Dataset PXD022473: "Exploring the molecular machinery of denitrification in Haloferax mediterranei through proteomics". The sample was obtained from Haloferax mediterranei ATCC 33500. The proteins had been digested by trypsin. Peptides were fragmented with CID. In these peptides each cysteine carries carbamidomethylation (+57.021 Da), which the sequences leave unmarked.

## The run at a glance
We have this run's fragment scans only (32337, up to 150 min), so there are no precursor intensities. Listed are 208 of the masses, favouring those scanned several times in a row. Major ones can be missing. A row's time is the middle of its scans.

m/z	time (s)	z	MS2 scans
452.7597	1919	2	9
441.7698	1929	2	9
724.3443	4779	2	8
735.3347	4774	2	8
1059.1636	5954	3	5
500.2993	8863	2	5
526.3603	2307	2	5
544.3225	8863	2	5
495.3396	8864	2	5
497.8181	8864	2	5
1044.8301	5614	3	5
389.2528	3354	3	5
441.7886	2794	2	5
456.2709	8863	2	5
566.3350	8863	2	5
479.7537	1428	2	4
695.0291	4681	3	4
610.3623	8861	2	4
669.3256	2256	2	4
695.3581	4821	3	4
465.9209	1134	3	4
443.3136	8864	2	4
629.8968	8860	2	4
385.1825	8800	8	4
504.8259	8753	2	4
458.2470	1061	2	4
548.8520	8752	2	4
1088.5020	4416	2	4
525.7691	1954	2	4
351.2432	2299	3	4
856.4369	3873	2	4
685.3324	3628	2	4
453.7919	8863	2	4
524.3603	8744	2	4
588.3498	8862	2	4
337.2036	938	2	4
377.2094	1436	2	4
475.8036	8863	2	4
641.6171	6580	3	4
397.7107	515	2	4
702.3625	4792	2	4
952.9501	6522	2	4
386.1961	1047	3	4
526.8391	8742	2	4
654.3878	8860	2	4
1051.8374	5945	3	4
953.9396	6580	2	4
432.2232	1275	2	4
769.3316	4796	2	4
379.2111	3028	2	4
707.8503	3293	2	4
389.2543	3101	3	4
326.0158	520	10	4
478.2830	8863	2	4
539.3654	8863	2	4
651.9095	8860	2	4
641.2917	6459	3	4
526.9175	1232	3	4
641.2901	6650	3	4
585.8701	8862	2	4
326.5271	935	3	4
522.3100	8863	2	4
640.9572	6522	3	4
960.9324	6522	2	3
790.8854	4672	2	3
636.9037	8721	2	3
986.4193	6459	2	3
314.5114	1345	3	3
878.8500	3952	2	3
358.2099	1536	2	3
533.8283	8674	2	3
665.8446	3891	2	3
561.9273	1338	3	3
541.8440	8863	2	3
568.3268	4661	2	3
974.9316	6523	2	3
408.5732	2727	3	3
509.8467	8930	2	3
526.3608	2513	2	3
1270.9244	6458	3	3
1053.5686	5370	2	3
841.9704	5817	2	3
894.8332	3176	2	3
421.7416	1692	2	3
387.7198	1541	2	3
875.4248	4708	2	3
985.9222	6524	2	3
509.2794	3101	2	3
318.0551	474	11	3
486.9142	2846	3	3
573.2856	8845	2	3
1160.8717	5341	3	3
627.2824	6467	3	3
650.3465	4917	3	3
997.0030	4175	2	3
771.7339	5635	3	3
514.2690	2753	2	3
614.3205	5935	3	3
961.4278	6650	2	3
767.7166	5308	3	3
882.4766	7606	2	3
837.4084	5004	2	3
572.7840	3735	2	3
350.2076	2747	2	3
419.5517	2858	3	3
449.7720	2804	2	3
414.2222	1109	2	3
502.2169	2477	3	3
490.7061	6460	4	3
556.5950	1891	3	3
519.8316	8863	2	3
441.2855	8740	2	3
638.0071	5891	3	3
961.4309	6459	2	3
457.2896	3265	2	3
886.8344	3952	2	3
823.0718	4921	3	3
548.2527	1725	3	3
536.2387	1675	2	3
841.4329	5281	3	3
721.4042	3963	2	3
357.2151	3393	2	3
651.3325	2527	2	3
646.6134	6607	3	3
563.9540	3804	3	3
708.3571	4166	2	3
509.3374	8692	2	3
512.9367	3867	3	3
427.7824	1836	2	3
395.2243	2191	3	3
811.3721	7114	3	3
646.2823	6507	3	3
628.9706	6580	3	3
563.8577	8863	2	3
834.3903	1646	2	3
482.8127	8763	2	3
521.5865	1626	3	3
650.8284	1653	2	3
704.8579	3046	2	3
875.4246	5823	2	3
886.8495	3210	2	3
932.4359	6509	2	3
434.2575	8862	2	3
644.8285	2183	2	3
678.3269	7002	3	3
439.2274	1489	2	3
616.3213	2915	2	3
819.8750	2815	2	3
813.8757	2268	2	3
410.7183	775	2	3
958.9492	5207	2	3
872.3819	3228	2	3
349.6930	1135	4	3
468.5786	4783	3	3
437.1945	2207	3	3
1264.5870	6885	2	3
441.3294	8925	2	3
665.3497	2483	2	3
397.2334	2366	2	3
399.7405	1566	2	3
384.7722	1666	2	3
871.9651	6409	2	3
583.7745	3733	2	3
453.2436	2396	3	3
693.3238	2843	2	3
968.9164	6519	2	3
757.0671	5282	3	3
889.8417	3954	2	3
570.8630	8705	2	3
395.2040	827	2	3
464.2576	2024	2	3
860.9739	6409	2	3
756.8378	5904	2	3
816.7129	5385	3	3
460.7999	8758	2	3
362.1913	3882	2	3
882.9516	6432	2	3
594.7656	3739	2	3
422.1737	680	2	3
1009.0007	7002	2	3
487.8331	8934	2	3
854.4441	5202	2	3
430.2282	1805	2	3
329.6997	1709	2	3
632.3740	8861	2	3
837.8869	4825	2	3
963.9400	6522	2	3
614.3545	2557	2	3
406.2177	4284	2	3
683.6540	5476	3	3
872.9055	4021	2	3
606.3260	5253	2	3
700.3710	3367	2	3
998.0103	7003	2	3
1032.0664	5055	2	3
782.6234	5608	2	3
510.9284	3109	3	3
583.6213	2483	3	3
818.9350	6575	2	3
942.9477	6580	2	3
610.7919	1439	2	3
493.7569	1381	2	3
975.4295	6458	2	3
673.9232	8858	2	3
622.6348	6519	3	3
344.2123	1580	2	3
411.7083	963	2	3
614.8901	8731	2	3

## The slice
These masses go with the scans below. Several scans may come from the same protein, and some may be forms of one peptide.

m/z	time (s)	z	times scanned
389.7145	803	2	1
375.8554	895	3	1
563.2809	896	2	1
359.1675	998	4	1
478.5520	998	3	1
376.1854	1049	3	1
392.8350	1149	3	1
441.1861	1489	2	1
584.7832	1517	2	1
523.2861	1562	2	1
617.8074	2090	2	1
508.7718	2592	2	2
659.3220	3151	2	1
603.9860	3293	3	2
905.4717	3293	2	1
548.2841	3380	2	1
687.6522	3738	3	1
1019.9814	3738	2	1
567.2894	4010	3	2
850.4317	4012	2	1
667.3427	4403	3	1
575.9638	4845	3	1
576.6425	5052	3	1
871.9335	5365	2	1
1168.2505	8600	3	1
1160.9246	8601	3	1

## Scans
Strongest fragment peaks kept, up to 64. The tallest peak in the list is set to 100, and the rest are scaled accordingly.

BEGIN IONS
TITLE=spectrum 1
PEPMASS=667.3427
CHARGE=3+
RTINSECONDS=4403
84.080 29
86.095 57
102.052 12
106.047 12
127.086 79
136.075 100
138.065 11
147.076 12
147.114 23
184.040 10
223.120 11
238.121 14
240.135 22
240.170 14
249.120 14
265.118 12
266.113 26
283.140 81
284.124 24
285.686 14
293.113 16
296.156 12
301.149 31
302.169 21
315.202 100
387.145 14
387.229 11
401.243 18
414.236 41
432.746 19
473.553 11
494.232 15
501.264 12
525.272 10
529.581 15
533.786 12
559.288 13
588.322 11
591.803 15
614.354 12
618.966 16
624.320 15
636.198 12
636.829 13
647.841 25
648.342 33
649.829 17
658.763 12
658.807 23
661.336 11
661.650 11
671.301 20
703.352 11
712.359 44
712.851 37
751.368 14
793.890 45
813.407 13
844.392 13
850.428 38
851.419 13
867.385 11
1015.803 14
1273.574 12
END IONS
Matches:
1) EK(carb)LYELDSDIHLADPAK - 75%
2) (carb)-EKLYELDSDIHLADPAK - 15%
Labelled peaks for the leading candidate:
136.075  Y immonium
315.202  y3+
283.140  b2-H2O+
86.095  L/I immonium
793.890  y14++
712.359  y13++
414.236  b3+
850.428  y15++
648.342  y12++ 13C
301.149  b2+
84.080  K-NH3 immonium
647.841  y12++
284.124  b2-NH3+
147.114  y1+
432.746  y8++
293.113  internal YE
624.320  y16+++
559.288  b4-H2O+
614.354  y6+
533.786  y10++
501.264  y5+
265.118  internal YE-CO
661.650  parent-NH3+++
661.336  parent-H2O+++
703.352  y13-H2O++
525.272  y10-NH3++

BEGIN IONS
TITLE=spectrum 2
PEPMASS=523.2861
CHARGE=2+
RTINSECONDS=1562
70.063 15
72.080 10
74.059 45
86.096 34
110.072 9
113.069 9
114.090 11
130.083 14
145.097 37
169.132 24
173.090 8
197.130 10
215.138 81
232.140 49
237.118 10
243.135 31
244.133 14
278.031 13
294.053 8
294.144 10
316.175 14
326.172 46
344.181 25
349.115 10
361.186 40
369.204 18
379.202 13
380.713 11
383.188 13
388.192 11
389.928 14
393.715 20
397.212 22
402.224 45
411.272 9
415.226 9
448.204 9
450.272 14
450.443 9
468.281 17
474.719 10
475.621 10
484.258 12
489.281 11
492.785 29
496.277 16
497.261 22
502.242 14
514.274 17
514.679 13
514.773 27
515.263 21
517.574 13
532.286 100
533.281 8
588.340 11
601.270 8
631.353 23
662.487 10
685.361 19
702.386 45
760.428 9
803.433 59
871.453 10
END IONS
Matches:
1) ELTAVK(carb)EGR - 85%
Labelled peaks:
532.286  y4+
215.138  a2+
803.433  y7+
232.140  y2+
326.172  b3-H2O+
402.224  y7++
702.386  y6+
361.186  y3+
86.096  L/I immonium
243.135  b2+
514.773  parent-NH3++
344.181  b3+
631.353  y5+
397.212  b4-H2O+
515.263  y4-NH3+
393.715  y7-NH3++
685.361  y6-NH3+
514.274  parent-H2O++
496.277  b5-H2O+
316.175  y5++
72.080  V immonium
871.453  b8+
415.226  b4+

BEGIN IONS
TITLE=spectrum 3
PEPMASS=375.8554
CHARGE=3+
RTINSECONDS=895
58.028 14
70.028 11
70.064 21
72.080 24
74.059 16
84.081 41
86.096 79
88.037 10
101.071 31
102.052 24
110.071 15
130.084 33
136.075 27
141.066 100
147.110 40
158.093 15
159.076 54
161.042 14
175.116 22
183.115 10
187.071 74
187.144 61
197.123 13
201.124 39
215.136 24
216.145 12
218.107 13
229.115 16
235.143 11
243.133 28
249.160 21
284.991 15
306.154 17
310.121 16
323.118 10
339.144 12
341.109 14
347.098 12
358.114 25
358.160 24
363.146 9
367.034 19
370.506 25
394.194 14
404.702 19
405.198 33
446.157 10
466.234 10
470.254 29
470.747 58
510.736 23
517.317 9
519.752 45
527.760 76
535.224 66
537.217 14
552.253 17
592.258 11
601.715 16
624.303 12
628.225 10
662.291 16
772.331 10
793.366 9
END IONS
Matches:
1) ADLENHEVAK - 85%
Labelled peaks:
86.096  L/I immonium
527.760  y9++
187.071  b2+
159.076  a2+
84.081  K-NH3 immonium
147.110  y1+
201.124  y2-NH3+
130.084  y1-NH3+
405.198  y7-NH3++
470.254  y8++
72.080  V immonium
358.160  internal DLE
404.702  y7-H2O++
74.059  y1++
662.291  b6-H2O+
110.071  H immonium

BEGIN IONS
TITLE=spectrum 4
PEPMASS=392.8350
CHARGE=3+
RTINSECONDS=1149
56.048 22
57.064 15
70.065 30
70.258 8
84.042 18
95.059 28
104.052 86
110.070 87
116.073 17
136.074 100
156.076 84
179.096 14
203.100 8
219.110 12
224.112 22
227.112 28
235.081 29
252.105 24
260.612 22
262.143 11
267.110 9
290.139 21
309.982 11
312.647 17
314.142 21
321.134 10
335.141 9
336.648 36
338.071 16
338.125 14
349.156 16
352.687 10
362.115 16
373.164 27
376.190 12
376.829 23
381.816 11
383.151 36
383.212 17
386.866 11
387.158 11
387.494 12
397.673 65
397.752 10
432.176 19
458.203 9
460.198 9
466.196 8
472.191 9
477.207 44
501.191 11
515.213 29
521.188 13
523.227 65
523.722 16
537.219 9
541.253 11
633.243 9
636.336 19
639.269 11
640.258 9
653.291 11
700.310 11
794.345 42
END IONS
Matches:
1) MNHPGYYSAH - 99%
Labelled peaks:
136.074  Y immonium
110.070  H immonium
104.052  M immonium
156.076  y1+
523.227  y9++
397.673  y7++
477.207  y4+
794.345  y7+
383.151  b3+
70.065  P immonium
227.112  y2+
314.142  y3+
432.176  b7++
387.494  parent-NH3+++ 13C
639.269  internal PGYYSA
387.158  parent-NH3+++
537.219  b5+
640.258  y5+
466.196  y8++

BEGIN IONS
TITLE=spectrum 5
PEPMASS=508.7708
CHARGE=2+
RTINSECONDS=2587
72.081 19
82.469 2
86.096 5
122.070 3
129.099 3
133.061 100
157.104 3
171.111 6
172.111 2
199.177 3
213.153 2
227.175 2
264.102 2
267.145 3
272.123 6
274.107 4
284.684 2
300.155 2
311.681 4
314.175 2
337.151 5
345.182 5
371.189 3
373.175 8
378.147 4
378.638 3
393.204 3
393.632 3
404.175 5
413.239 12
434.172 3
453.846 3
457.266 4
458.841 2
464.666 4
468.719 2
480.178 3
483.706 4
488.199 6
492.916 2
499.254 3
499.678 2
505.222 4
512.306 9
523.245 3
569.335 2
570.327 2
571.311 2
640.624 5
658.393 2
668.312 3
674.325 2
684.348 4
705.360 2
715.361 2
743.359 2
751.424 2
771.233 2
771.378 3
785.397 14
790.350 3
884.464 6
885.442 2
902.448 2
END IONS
Matches:
1) VAEIVTDGVN - 90%
Labelled peaks:
133.061  y1+
72.081  V immonium
785.397  b8+
413.239  b4+
512.306  b5+
488.199  y5-NH3+
884.464  b9+
171.111  b2+
272.123  y3-NH3+
86.096  L/I immonium
404.175  y4+
505.222  y5+
300.155  b3+

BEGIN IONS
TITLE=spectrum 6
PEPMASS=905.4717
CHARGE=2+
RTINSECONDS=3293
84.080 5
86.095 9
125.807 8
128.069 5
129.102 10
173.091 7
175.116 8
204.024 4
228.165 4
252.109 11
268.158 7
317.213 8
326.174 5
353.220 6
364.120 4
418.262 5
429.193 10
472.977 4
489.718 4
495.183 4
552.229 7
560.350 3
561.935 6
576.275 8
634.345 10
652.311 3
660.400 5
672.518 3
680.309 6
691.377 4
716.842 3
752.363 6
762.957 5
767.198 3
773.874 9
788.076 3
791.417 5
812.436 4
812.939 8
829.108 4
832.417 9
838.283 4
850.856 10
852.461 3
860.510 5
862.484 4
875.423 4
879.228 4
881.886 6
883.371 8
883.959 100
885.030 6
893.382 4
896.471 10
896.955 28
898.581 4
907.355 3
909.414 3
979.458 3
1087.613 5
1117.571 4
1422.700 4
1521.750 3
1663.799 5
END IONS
Matches:
1) ADLENHEVAK(carb)ELTAVK - 80%
Labelled peaks:
896.955  parent-NH3++
896.471  parent-H2O++
429.193  b4+
634.345  y11++
129.102  y1-H2O+
773.874  b14-H2O++
86.095  L/I immonium
832.417  b15++
317.213  y3+
812.939  y14++ 13C
680.309  b6+
418.262  y4+
1663.799  b15+
660.400  y6+
84.080  K-NH3 immonium
812.436  y14++
691.377  y12++
979.458  b9+

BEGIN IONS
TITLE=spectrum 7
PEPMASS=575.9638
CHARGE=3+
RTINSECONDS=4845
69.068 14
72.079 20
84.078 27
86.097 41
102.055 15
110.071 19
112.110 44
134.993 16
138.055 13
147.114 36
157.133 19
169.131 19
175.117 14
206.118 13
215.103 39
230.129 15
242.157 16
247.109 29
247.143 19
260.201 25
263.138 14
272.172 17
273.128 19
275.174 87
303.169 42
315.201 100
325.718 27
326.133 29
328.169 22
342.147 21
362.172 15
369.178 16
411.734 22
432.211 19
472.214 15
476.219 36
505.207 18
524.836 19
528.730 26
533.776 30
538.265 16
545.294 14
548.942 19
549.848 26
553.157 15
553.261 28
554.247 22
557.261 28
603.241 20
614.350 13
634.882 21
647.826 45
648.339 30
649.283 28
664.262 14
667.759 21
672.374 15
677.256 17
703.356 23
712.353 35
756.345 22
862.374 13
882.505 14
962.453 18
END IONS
Matches:
1) (+26)-LYELDSDIHLADPAK - 85%
Labelled peaks:
315.201  y3+
275.174  a2+
647.826  y12++
112.110  a1+
303.169  b2+
86.097  L/I immonium
147.114  y1+
712.353  y13++
533.776  y10++
703.356  y13-H2O++
432.211  b3+
110.071  H immonium
102.055  E immonium
545.294  b4+
614.350  y6+
862.374  b7+

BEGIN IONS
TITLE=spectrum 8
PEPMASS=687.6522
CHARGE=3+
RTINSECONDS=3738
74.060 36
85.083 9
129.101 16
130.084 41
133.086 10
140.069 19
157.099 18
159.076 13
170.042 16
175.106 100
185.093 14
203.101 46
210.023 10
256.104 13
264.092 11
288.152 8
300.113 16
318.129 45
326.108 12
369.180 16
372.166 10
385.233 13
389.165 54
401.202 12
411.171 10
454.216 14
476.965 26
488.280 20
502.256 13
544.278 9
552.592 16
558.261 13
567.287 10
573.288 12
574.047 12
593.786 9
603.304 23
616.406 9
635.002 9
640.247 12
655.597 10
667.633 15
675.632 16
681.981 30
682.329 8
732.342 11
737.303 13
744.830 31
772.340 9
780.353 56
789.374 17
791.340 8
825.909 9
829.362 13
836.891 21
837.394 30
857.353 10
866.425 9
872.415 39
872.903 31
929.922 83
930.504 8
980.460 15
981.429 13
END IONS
Matches:
1) TTDALASAIGEGYGEDGGNIK and a sodium ion in place of a proton (+21.982 Da), position not fixed by the fragments - 90%
Labelled peaks:
175.106  a2+
929.922  y19++
780.353  y16++
389.165  b4+
203.101  b2+
318.129  b3+
130.084  y1-NH3+
872.415  y18++
74.060  y1++
744.830  y15++
681.981  parent-NH3+++
837.394  y17++ 13C
603.304  y6+
836.891  y17++
488.280  y5+
789.374  y8+
129.101  y1-H2O+
300.113  b3-H2O+
980.460  y20++
185.093  b2-H2O+
159.076  internal AS
502.256  b5+
401.202  internal TDAL
573.288  b6+
732.342  y7+
772.340  y8-NH3+

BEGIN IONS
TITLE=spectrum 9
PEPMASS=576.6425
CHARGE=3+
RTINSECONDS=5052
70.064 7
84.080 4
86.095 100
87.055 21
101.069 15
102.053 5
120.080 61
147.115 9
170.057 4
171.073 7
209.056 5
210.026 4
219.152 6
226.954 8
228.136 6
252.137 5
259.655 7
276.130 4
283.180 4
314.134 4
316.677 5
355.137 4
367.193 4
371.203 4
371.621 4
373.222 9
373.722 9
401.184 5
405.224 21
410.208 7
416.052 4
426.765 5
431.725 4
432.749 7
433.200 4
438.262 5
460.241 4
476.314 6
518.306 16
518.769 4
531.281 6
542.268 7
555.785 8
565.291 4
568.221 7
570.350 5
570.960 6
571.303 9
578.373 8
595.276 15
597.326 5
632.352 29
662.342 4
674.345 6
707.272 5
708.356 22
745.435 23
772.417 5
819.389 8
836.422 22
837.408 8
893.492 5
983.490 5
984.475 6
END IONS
Matches:
1) HGPLLNLFQIEM(ox)TAK - 99%
Labelled peaks:
86.095  L/I immonium
120.080  F immonium
632.352  b6+
745.435  b7+
708.356  y6+
836.422  y7+
87.055  N immonium
405.224  b4+
518.306  b5+
101.069  Q immonium
595.276  y5+
147.115  y1+
373.222  b7++
819.389  y7-NH3+
70.064  P immonium
259.655  b5++
531.281  y5-CH4SO+
228.136  internal LN
570.960  parent-NH3+++
983.490  y8+
316.677  b6++
772.417  y7-CH4SO+
662.342  y11++
84.080  K-NH3 immonium

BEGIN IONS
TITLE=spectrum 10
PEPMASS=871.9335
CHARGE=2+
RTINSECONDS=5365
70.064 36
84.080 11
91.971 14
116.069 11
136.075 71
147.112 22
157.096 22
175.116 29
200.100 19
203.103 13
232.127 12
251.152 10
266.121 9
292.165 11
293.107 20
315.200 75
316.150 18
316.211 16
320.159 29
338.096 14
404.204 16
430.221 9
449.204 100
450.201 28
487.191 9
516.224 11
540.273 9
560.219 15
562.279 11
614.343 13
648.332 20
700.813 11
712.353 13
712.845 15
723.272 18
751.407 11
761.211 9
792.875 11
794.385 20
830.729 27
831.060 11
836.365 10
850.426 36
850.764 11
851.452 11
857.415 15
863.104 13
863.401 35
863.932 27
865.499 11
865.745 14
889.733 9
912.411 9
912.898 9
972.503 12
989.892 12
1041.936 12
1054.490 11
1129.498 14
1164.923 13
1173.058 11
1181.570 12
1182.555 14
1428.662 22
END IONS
Relative to scan 7, the neutral mass is about 16.98 Da heavier. Shared peaks include scan 7's y1+, y3+, y6+ and y13++. Moved by the same mass: that scan's b2+ to 320.159, b3+ to 449.204, b4+ to 562.279.
Matches:
1) (carb)-LYELDSDIHLADPAK - 85%
Labelled peaks:
449.204  b3+
315.200  y3+
136.075  Y immonium
70.064  P immonium
863.401  parent-NH3++
320.159  b2+
157.096  b1+
147.112  y1+
1428.662  b12+
316.150  internal LDS
1129.498  b9+
614.343  y6+
712.353  y13++
1181.570  y11+
84.080  K-NH3 immonium
751.407  y7+
562.279  b4+
292.165  a2+
430.221  y4+

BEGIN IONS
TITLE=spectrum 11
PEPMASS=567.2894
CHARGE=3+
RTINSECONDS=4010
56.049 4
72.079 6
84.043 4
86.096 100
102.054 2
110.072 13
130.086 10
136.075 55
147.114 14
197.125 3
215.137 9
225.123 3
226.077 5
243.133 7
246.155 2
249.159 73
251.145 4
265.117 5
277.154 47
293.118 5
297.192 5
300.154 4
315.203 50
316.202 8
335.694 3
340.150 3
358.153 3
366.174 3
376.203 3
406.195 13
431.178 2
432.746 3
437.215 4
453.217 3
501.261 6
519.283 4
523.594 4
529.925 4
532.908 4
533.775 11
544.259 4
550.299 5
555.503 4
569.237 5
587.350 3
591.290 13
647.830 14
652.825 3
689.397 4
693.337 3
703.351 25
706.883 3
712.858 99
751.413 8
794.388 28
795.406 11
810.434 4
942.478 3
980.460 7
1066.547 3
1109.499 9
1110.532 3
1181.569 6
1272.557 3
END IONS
Against scan 7, this peptide measures about 26.02 Da lighter. Recurring here: scan 7's y1+, y3+, y10++ and y12++. Moved by the same mass: scan 7's b3+ to 406.195, b4+ to 519.283.
Matches:
1) LYELDSDIHLADPAK - 99%
Labelled peaks:
86.096  L/I immonium
249.159  a2+
136.075  Y immonium
315.203  y3+
277.154  b2+
703.351  y13-H2O++
647.830  y12++
147.114  y1+
110.072  H immonium
591.290  y11++
406.195  b3+
533.775  y10++
130.086  y1-NH3+
215.137  internal EL-CO
751.413  y7+
243.133  internal EL
501.261  y5+
1181.569  y11+
297.192  y3-H2O+
300.154  internal LAD
437.215  internal HLAD
84.043  E-H2O immonium
519.283  b4+
376.203  y7++
432.746  y8++
693.337  b12++
225.123  internal EL-H2O
366.174  internal DIH
1066.547  y10+
431.178  internal LDSD
102.054  E immonium

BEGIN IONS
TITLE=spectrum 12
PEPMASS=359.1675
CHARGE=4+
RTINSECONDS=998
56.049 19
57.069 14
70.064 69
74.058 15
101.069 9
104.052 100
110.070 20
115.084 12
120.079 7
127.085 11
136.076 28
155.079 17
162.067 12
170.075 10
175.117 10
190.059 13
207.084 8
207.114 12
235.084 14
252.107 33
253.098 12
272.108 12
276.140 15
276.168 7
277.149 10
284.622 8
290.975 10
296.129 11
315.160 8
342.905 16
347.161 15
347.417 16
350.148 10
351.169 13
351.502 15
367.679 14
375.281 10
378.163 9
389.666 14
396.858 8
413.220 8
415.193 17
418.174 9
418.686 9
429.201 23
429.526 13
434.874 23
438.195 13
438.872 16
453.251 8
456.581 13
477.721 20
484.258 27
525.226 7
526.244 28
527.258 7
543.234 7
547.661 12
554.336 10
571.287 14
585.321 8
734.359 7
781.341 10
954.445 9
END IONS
Against scan 4, the neutral mass is about 257.16 Da heavier. Shifted by that mass, divided by the ion's charge: that scan's y2+ to 484.258 (y4+ here), y3+ to 571.287 (y5+ here), y4+ to 734.359 (y6+ here), y7++ to 526.244 (y9++ here).
Matches:
1) MNHPGYYSAHTR - 90%
Labelled peaks:
104.052  M immonium
70.064  P immonium
252.107  internal NH
526.244  y9++
136.076  Y immonium
484.258  y4+
434.874  y11+++
110.070  H immonium
477.721  y8++
155.079  internal PG
74.058  T immonium
351.502  y9+++ 13C
367.679  y6++
571.287  y5+
351.169  y9+++
207.114  y3++
127.085  internal PG-CO
175.117  y1+
277.149  y5-H2O++
954.445  y8+
396.858  y10+++
413.220  y3+
734.359  y6+
276.168  y2+

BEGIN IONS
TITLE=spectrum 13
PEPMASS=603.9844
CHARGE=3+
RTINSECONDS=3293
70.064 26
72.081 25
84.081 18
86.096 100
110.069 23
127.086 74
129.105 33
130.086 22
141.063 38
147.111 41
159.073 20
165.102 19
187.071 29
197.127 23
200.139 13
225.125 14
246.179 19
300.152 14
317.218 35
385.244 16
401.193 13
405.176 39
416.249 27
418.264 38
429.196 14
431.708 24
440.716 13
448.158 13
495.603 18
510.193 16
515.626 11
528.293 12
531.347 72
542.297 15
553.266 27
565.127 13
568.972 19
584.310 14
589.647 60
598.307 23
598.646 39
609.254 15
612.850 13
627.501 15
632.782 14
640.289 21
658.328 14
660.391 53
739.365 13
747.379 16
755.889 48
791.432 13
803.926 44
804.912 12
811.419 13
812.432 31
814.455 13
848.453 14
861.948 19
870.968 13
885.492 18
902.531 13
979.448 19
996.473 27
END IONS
Against scan 3, the neutral mass is about 684.39 Da heavier. The peaks in common include that scan's b2+ and y1+. Shifted by that mass, divided by the ion's charge: that scan's y1++ to 416.249 (y7++ here), y8++ to 812.432 (y14++ here).
Matches:
1) ADLENHEVAK(carb)ELTAVK - 90%
Labelled peaks:
86.096  L/I immonium
531.347  y5+
660.391  y6+
755.889  y13++
803.926  y14-NH3++
147.111  y1+
405.176  b7++
598.646  parent-NH3+++ 13C
418.264  y4+
317.218  y3+
812.432  y14++
187.071  b2+
416.249  y7++
72.081  V immonium
110.069  H immonium
598.307  parent-NH3+++
130.086  y1-NH3+
640.289  b11++
159.073  a2+
246.179  y2+
979.448  b9+
885.492  y8-NH3+
84.081  K-NH3 immonium
747.379  b13++
385.244  internal LTAV
510.193  internal ENHE
300.152  b3+
429.196  b4+
814.455  y7-NH3+
902.531  y8+

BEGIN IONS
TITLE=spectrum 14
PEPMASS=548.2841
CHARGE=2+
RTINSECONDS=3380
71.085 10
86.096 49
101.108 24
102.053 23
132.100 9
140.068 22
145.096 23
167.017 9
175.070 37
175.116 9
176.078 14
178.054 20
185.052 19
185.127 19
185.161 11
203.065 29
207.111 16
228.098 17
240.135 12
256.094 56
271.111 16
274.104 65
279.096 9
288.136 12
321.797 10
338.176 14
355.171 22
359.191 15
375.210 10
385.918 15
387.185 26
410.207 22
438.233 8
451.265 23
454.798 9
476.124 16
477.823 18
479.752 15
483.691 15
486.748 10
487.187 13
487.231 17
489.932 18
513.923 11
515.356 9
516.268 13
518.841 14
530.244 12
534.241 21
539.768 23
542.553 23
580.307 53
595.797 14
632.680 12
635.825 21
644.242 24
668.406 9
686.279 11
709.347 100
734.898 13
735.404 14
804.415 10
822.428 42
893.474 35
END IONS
Matches: unidentified

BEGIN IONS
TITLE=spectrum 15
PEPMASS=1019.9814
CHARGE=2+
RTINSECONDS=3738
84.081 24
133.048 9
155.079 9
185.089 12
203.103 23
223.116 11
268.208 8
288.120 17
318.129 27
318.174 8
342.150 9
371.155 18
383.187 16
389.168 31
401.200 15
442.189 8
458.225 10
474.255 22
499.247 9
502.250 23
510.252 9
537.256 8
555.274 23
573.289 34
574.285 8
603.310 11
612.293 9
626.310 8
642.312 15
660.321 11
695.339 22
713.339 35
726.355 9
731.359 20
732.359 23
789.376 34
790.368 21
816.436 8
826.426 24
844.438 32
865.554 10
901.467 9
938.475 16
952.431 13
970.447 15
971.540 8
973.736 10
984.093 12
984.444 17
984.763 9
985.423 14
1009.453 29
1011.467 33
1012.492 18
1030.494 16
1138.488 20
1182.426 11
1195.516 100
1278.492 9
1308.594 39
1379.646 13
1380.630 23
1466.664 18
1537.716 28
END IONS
Against scan 8, the neutral mass is about 21.99 Da lighter. Recurring here: scan 8's b2+, b3+, b4+, b5+, b6+, y6+, y7+ and y8+.
Matches:
1) TTDALASAIGEGYGEDGGNIK - 99%
Labelled peaks:
1195.516  y12+
1308.594  y13+
713.339  b8-H2O+
573.289  b6+
789.376  y8+
1011.467  parent-NH3++
844.438  b9+
389.168  b4+
1009.453  y10+
1537.716  y16+
318.129  b3+
826.426  b9-H2O+
84.081  K-NH3 immonium
555.274  b6-H2O+
502.250  b5+
732.359  y7+
203.103  b2+
474.255  a5+
1138.488  y11+
731.359  b8+
371.155  b4-H2O+
1466.664  y15+
1012.492  b11-H2O+
288.120  internal TDA
1030.494  b11+
642.312  b7-H2O+
401.200  internal TDAL
1379.646  y14+
952.431  y9+
185.089  b2-H2O+
603.310  y6+
660.321  b7+
901.467  b10+

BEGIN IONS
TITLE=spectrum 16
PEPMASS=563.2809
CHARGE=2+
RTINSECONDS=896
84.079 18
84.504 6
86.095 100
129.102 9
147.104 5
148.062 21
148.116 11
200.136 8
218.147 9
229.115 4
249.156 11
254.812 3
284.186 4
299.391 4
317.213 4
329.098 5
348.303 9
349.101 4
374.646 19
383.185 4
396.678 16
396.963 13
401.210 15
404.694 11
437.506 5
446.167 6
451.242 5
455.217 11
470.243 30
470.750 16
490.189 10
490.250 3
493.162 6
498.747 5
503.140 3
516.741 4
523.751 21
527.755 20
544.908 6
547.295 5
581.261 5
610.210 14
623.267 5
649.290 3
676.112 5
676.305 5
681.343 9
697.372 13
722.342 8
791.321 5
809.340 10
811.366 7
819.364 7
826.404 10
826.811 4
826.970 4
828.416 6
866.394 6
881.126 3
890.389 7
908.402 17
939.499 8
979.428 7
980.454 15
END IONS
Relative to scan 13, the neutral mass is about 684.38 Da lighter. The peaks in common include scan 13's b9+. Shifted by that mass, divided by the ion's charge: that scan's y8+ to 218.147 (y2+ here), y14++ to 470.243 (y8++ here).
Matches:
1) ADLENHEVAK - 99%
Labelled peaks:
86.095  L/I immonium
470.243  y8++
527.755  y9++
84.079  K-NH3 immonium
908.402  b8+
697.372  y6+
404.694  y7-H2O++
826.404  y7+
809.340  b7+
218.147  y2+
129.102  y1-H2O+
200.136  y2-H2O+
939.499  y8+
979.428  b9+
890.389  b8-H2O+
791.321  b7-H2O+
317.213  y3+

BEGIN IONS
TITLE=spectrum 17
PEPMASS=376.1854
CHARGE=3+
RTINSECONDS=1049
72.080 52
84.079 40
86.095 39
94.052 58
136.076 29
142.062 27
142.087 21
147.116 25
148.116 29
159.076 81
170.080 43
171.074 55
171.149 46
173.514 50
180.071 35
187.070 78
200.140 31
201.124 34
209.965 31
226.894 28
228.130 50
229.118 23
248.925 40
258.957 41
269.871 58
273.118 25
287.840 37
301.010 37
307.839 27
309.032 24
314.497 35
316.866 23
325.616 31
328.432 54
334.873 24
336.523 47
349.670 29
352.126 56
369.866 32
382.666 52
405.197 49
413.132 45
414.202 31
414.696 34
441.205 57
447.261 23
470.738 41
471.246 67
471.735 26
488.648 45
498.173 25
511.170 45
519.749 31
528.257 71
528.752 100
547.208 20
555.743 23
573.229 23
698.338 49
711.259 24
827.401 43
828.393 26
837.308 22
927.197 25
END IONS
Relative to scan 16, the neutral mass is about 0.99 Da heavier. Shifted by that mass, divided by the ion's charge: scan 16's y7+ to 827.401, y8++ to 470.738, y9++ to 528.257.
Matches:
1) ADLEN(deam)HEVAK - 90%
Labelled peaks:
159.076  a2+
187.070  b2+
528.257  y9++
72.080  V immonium
698.338  y6+
405.197  y7-H2O++
827.401  y7+
470.738  y8++
86.095  L/I immonium
201.124  y2-NH3+
414.202  y7++
519.749  y9-NH3++
200.140  y2-H2O+
349.670  y6++
147.116  y1+

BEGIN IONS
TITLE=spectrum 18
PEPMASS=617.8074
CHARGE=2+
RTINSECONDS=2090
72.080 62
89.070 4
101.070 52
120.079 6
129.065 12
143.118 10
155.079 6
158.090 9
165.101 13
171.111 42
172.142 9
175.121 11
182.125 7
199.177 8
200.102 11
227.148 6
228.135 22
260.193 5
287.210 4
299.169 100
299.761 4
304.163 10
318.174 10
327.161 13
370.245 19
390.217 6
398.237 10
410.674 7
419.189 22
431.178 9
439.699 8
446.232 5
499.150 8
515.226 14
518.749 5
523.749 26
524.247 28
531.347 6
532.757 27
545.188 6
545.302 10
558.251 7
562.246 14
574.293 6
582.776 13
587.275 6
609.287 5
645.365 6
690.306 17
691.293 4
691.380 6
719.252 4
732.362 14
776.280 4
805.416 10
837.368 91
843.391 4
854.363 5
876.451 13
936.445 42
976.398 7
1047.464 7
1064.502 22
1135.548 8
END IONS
Matches:
1) VAQVFQEEER - 99%
Labelled peaks:
299.169  b3+
837.368  y6+
72.080  V immonium
101.070  Q immonium
171.111  b2+
936.445  y7+
524.247  y8-NH3++
532.757  y8++
523.749  y8-H2O++
228.135  internal QV
1064.502  y8+
419.189  y6++
370.245  a4+
690.306  y5+
562.246  y4+
175.121  y1+
304.163  y2+
143.118  a2+
398.237  b4+
545.302  b5+
158.090  y1-NH3+
1135.548  y9+
1047.464  y8-NH3+
410.674  y6-NH3++
120.079  F immonium
609.287  parent-NH3++
Likely interfering peptide: AGACANCASILK [z=2] - b2+ 129.065, b3+ 200.102, y5+ 531.347, y6+ 691.380, b8+ 776.280, b10+ 976.398

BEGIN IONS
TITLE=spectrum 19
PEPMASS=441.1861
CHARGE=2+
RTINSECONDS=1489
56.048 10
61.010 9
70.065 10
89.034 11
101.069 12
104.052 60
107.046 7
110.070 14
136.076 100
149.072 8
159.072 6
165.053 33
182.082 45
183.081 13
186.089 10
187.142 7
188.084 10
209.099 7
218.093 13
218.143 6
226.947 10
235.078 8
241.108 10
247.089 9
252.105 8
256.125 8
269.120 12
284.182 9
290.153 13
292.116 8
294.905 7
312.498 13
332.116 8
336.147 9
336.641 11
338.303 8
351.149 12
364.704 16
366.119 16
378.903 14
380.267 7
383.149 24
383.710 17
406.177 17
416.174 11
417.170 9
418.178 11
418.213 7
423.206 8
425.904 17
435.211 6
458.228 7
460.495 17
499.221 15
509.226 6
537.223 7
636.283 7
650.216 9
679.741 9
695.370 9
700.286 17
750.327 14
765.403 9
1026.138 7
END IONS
Compared with scan 4, this peptide measures about 295.13 Da lighter. Shared peaks include that scan's b3+ and b5+. Shifted by that mass: that scan's y4+ to 182.082 (y1+ here), y7+ to 499.221 (y4+ here).
Matches:
1) MNHPGYY - 98%
Labelled peaks:
136.076  Y immonium
104.052  M immonium
182.082  y1+
383.149  b3+
700.286  b6+
366.119  b3-NH3+
499.221  y4+
110.070  H immonium
750.327  y6+
218.093  a2+
269.120  b5++
70.065  P immonium
636.283  y5+
537.223  b5+

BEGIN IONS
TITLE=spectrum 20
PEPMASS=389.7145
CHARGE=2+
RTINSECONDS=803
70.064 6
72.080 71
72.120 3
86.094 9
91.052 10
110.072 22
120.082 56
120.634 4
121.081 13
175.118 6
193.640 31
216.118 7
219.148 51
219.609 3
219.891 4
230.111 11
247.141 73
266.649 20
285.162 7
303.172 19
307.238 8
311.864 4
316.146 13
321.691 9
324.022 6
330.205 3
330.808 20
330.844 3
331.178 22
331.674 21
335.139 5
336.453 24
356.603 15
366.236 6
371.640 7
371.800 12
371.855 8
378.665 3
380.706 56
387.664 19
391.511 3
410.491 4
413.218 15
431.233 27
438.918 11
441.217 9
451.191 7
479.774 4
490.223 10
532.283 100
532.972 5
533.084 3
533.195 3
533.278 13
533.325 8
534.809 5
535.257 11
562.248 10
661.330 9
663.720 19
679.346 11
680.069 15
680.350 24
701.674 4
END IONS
Matches:
1) VFTQGAR - 99%
Labelled peaks:
532.283  y5+
247.141  b2+
72.080  V immonium
380.706  parent-H2O++
120.082  F immonium
219.148  a2+
431.233  y4+
331.178  y6-H2O++
266.649  y5++
303.172  y3+
533.278  b5+
679.346  y6+
230.111  internal TQ
661.330  y6-H2O+
216.118  y4++
175.118  y1+

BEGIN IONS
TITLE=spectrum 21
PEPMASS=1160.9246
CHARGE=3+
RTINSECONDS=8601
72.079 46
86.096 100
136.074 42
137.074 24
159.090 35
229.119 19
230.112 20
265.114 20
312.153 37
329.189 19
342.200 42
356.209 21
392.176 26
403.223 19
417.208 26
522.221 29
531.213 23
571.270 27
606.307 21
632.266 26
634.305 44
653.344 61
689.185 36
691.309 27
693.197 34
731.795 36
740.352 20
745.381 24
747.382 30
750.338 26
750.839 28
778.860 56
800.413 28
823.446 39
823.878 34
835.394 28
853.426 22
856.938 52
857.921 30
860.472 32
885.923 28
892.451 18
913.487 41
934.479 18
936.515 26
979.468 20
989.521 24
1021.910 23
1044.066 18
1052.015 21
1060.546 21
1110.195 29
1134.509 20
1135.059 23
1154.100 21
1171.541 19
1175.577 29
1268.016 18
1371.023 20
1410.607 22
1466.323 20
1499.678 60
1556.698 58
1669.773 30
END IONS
Matches:
1) LDYEILLEADPDVLLVLGPMTDYFNIDDIR - 90%
Labelled peaks:
86.096  L/I immonium
1499.678  y12+
1556.698  y13+
778.860  y13++
72.079  V immonium
634.305  b5+
136.074  Y immonium
312.153  internal PDV
860.472  b7+
747.382  b6+
1669.773  y14+
1175.577  b10+
750.839  y12++ 13C
835.394  y14++
392.176  b3+
750.338  y12++
745.381  y6+
989.521  b8+
606.307  a5+
1060.546  b9+
229.119  b2+
403.223  y3+
892.451  y7+

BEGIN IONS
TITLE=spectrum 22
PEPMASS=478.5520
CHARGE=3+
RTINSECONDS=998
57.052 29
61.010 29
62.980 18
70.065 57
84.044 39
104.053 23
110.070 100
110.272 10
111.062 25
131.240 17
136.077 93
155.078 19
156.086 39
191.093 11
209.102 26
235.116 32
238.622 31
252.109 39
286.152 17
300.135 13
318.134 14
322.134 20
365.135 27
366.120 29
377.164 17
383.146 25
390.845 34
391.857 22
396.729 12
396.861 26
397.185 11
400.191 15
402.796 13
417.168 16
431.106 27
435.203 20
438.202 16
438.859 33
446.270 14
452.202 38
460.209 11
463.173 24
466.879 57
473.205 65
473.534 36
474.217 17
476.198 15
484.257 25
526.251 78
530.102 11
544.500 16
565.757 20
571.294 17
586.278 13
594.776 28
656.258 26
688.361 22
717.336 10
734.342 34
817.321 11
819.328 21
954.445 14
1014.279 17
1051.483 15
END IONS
The same neutral mass as scan 12, in a different charge state and at about the same time. The peaks in common include that scan's y4+, y5+, y8+ and y9++.
Matches:
1) MNHPGYYSAHTR - 70%
Labelled peaks:
110.070  H immonium
136.077  Y immonium
526.251  y9++
70.065  P immonium
366.120  b3-NH3+
594.776  y10++
365.135  b3-H2O+
383.146  b3+
484.257  y4+
463.173  b4-NH3+
104.053  M immonium
286.152  y5++
571.294  y5+
1051.483  y9+
954.445  y8+
586.278  y10-NH3++
717.336  y6-NH3+

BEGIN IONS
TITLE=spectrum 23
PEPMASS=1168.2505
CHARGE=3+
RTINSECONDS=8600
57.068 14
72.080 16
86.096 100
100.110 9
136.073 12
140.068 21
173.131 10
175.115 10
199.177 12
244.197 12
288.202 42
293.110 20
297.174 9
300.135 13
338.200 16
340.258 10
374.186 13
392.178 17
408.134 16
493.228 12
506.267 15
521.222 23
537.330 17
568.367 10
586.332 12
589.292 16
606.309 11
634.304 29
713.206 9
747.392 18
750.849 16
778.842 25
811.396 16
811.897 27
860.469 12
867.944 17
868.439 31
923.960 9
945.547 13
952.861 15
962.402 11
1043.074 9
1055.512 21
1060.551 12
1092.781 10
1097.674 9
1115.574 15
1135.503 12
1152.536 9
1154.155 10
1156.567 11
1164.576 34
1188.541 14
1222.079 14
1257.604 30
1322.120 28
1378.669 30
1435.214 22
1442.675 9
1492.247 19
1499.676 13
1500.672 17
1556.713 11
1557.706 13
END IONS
Matches:
1) LDYEILLEADPDVLLVLGPMTDYFNIDDIR with a sodium ion in place of a proton (+21.982 Da); the site is not settled - 40%
Labelled peaks:
86.096  L/I immonium
288.202  y2+
1164.576  y20++
1378.669  y24++
1257.604  y22++
634.304  b5+
1322.120  y23++
521.222  b4+
1435.214  y25++
1055.512  y8+
293.110  internal YE
747.392  b6+
1500.672  y12+ 13C
392.178  b3+
72.080  V immonium
1222.079  y21++
1499.676  y12+
1557.706  y13+ 13C
860.469  b7+
136.073  Y immonium
493.228  a4+
1060.551  b9+
606.309  a5+
1556.713  y13+
340.258  internal ILL
175.115  y1+
1152.536  y9-H2O+

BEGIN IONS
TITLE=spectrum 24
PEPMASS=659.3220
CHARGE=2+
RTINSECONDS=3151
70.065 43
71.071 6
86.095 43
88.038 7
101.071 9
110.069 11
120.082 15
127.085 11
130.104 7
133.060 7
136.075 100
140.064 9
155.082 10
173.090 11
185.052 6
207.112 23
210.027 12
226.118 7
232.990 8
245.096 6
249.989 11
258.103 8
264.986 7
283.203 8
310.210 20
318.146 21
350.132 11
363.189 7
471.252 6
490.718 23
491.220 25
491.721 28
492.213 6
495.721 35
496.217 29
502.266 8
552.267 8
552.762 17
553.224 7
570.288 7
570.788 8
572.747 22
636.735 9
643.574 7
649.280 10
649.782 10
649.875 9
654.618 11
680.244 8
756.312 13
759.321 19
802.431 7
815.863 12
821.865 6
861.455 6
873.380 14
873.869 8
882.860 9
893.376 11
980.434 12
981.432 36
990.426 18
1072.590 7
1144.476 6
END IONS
Matches:
1) LTLPCDVDSAAR - 35%
Labelled peaks:
70.065  P immonium
86.095  L/I immonium
495.721  y9++
310.210  b3-H2O+
990.426  y9+
893.376  y8+
552.267  y10++

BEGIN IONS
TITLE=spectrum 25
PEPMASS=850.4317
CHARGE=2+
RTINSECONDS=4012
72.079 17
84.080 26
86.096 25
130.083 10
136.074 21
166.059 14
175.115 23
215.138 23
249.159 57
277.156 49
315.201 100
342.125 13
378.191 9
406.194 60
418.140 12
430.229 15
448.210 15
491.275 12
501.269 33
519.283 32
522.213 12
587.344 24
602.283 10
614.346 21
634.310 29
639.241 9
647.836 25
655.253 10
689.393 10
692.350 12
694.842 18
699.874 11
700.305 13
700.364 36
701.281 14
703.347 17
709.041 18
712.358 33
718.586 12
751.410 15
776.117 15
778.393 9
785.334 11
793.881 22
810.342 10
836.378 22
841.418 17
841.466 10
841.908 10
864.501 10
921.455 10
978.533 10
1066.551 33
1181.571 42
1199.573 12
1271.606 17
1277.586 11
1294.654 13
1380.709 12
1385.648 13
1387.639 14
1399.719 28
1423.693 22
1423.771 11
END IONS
The same neutral mass as scan 11, at another charge and at about the same time. Recurring here: that scan's b3+, b4+, y3+, y5+, y7+, y10+, y11+ and y12++.
Matches:
1) LYELDSDIHLADPAK - 99%
Labelled peaks:
315.201  y3+
406.194  b3+
249.159  a2+
277.156  b2+
1181.571  y11+
501.269  y5+
1066.551  y10+
712.358  y13++
519.283  b4+
634.310  b5+
84.080  K-NH3 immonium
86.096  L/I immonium
647.836  y12++
793.881  y14++
1423.693  y13+
836.378  b7+
614.346  y6+
136.074  Y immonium
703.347  y13-H2O++
841.418  parent-H2O++
751.410  y7+
430.229  y4+
1294.654  y12+
1385.648  b12+
1199.573  b10+
864.501  y8+
841.908  parent-NH3++

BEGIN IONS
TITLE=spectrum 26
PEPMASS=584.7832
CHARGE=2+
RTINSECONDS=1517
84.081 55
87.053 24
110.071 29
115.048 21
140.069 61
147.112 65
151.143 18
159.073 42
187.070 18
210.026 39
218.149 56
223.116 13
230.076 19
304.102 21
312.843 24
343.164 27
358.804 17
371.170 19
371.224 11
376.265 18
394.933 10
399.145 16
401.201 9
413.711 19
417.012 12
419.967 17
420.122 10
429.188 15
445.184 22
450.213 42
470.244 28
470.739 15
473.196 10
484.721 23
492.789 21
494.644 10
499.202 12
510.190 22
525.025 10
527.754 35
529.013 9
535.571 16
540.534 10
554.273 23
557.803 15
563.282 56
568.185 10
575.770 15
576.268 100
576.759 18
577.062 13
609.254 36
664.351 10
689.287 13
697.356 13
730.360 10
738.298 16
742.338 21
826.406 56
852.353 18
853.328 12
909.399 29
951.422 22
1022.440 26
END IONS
Against scan 16, this peptide measures about 43.00 Da heavier. Recurring here: scan 16's y2+, y6+, y7+, y8++ and y9++. Shifted by that mass: scan 16's b7+ to 852.353, b8+ to 951.422, b9+ to 1022.440.
Matches:
1) (carb)-ADLENHEVAK - 70%
Labelled peaks:
576.268  parent-NH3++
147.112  y1+
218.149  y2+
826.406  y7+
84.081  K-NH3 immonium
527.754  y9++
110.071  H immonium
470.244  y8++
343.164  b3+
1022.440  b9+
951.422  b8+
510.190  internal ENHE
115.048  b1+
413.711  y7++
230.076  b2+
852.353  b7+
575.770  parent-H2O++
697.356  y6+

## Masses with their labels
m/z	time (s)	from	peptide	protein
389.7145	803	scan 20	VFTQGAR	ABC transporter substrate-binding protein (I3R583)
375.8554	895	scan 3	ADLENHEVAK	ABC transporter substrate-binding protein (I3R583)
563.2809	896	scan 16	ADLENHEVAK	ABC transporter substrate-binding protein (I3R583)
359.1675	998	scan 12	MNHPGYYSAHTR	ABC transporter substrate-binding protein (I3R583)
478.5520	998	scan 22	MNHPGYYSAHTR (uncertain)	ABC transporter substrate-binding protein (I3R583), if the peptide is right
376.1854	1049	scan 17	ADLEN(deam)HEVAK	ABC transporter substrate-binding protein (I3R583)
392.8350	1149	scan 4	MNHPGYYSAH	ABC transporter substrate-binding protein (I3R583)
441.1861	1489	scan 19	MNHPGYY	ABC transporter substrate-binding protein (I3R583)
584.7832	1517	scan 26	(carb)-ADLENHEVAK (uncertain)	ABC transporter substrate-binding protein (I3R583), if the peptide is right
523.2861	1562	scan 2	ELTAVK(carb)EGR	ABC transporter substrate-binding protein (I3R583)
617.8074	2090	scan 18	VAQVFQEEER	ABC transporter substrate-binding protein (I3R583)
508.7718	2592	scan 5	VAEIVTDGVN	ABC transporter substrate-binding protein (I3R583)
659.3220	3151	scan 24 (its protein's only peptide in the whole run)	LTLPCDVDSAAR (only a guess)	cetZ, if the peptide is right (rests on one peptide)
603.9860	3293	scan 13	ADLENHEVAK(carb)ELTAVK	ABC transporter substrate-binding protein (I3R583)
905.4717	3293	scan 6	ADLENHEVAK(carb)ELTAVK (uncertain)	ABC transporter substrate-binding protein (I3R583), if the peptide is right
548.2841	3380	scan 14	unassigned	-
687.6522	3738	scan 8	TTDALASAIGEGYGEDGGNIK with a sodium ion in place of a proton (+21.982 Da); the site is not settled	ABC transporter substrate-binding protein (I3R583)
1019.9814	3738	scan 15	TTDALASAIGEGYGEDGGNIK	ABC transporter substrate-binding protein (I3R583)
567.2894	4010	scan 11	LYELDSDIHLADPAK	ABC transporter substrate-binding protein (I3R583)
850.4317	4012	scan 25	LYELDSDIHLADPAK	ABC transporter substrate-binding protein (I3R583)
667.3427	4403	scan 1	EK(carb)LYELDSDIHLADPAK (site uncertain)	ABC transporter substrate-binding protein (I3R583)
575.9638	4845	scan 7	(+26)-LYELDSDIHLADPAK	ABC transporter substrate-binding protein (I3R583)
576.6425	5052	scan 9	HGPLLNLFQIEM(ox)TAK	ABC transporter substrate-binding protein (I3R583)
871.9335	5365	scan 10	(carb)-LYELDSDIHLADPAK	ABC transporter substrate-binding protein (I3R583)
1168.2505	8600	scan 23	LDYEILLEADPDVLLVLGPMTDYFNIDDIR plus a sodium ion in place of a proton (+21.982 Da), site not determined (only a guess)	ABC transporter substrate-binding protein (I3R583), if the peptide is right
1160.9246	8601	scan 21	LDYEILLEADPDVLLVLGPMTDYFNIDDIR	ABC transporter substrate-binding protein (I3R583)

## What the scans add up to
- Scans 1, 2, 3, 4, 5, 7, 8, 9, 10, 11, 12, 13, 15, 16, 17, 18, 19, 20, 21 and 25: 14 peptides of ABC transporter substrate-binding protein (HFX_1687, I3R583). These scans cover residues 130-146, 200-209, 254-265, 269-345, 347-361 and 395-404 of its 404 residues. Scans 6, 22, 23 and 26 may belong here too.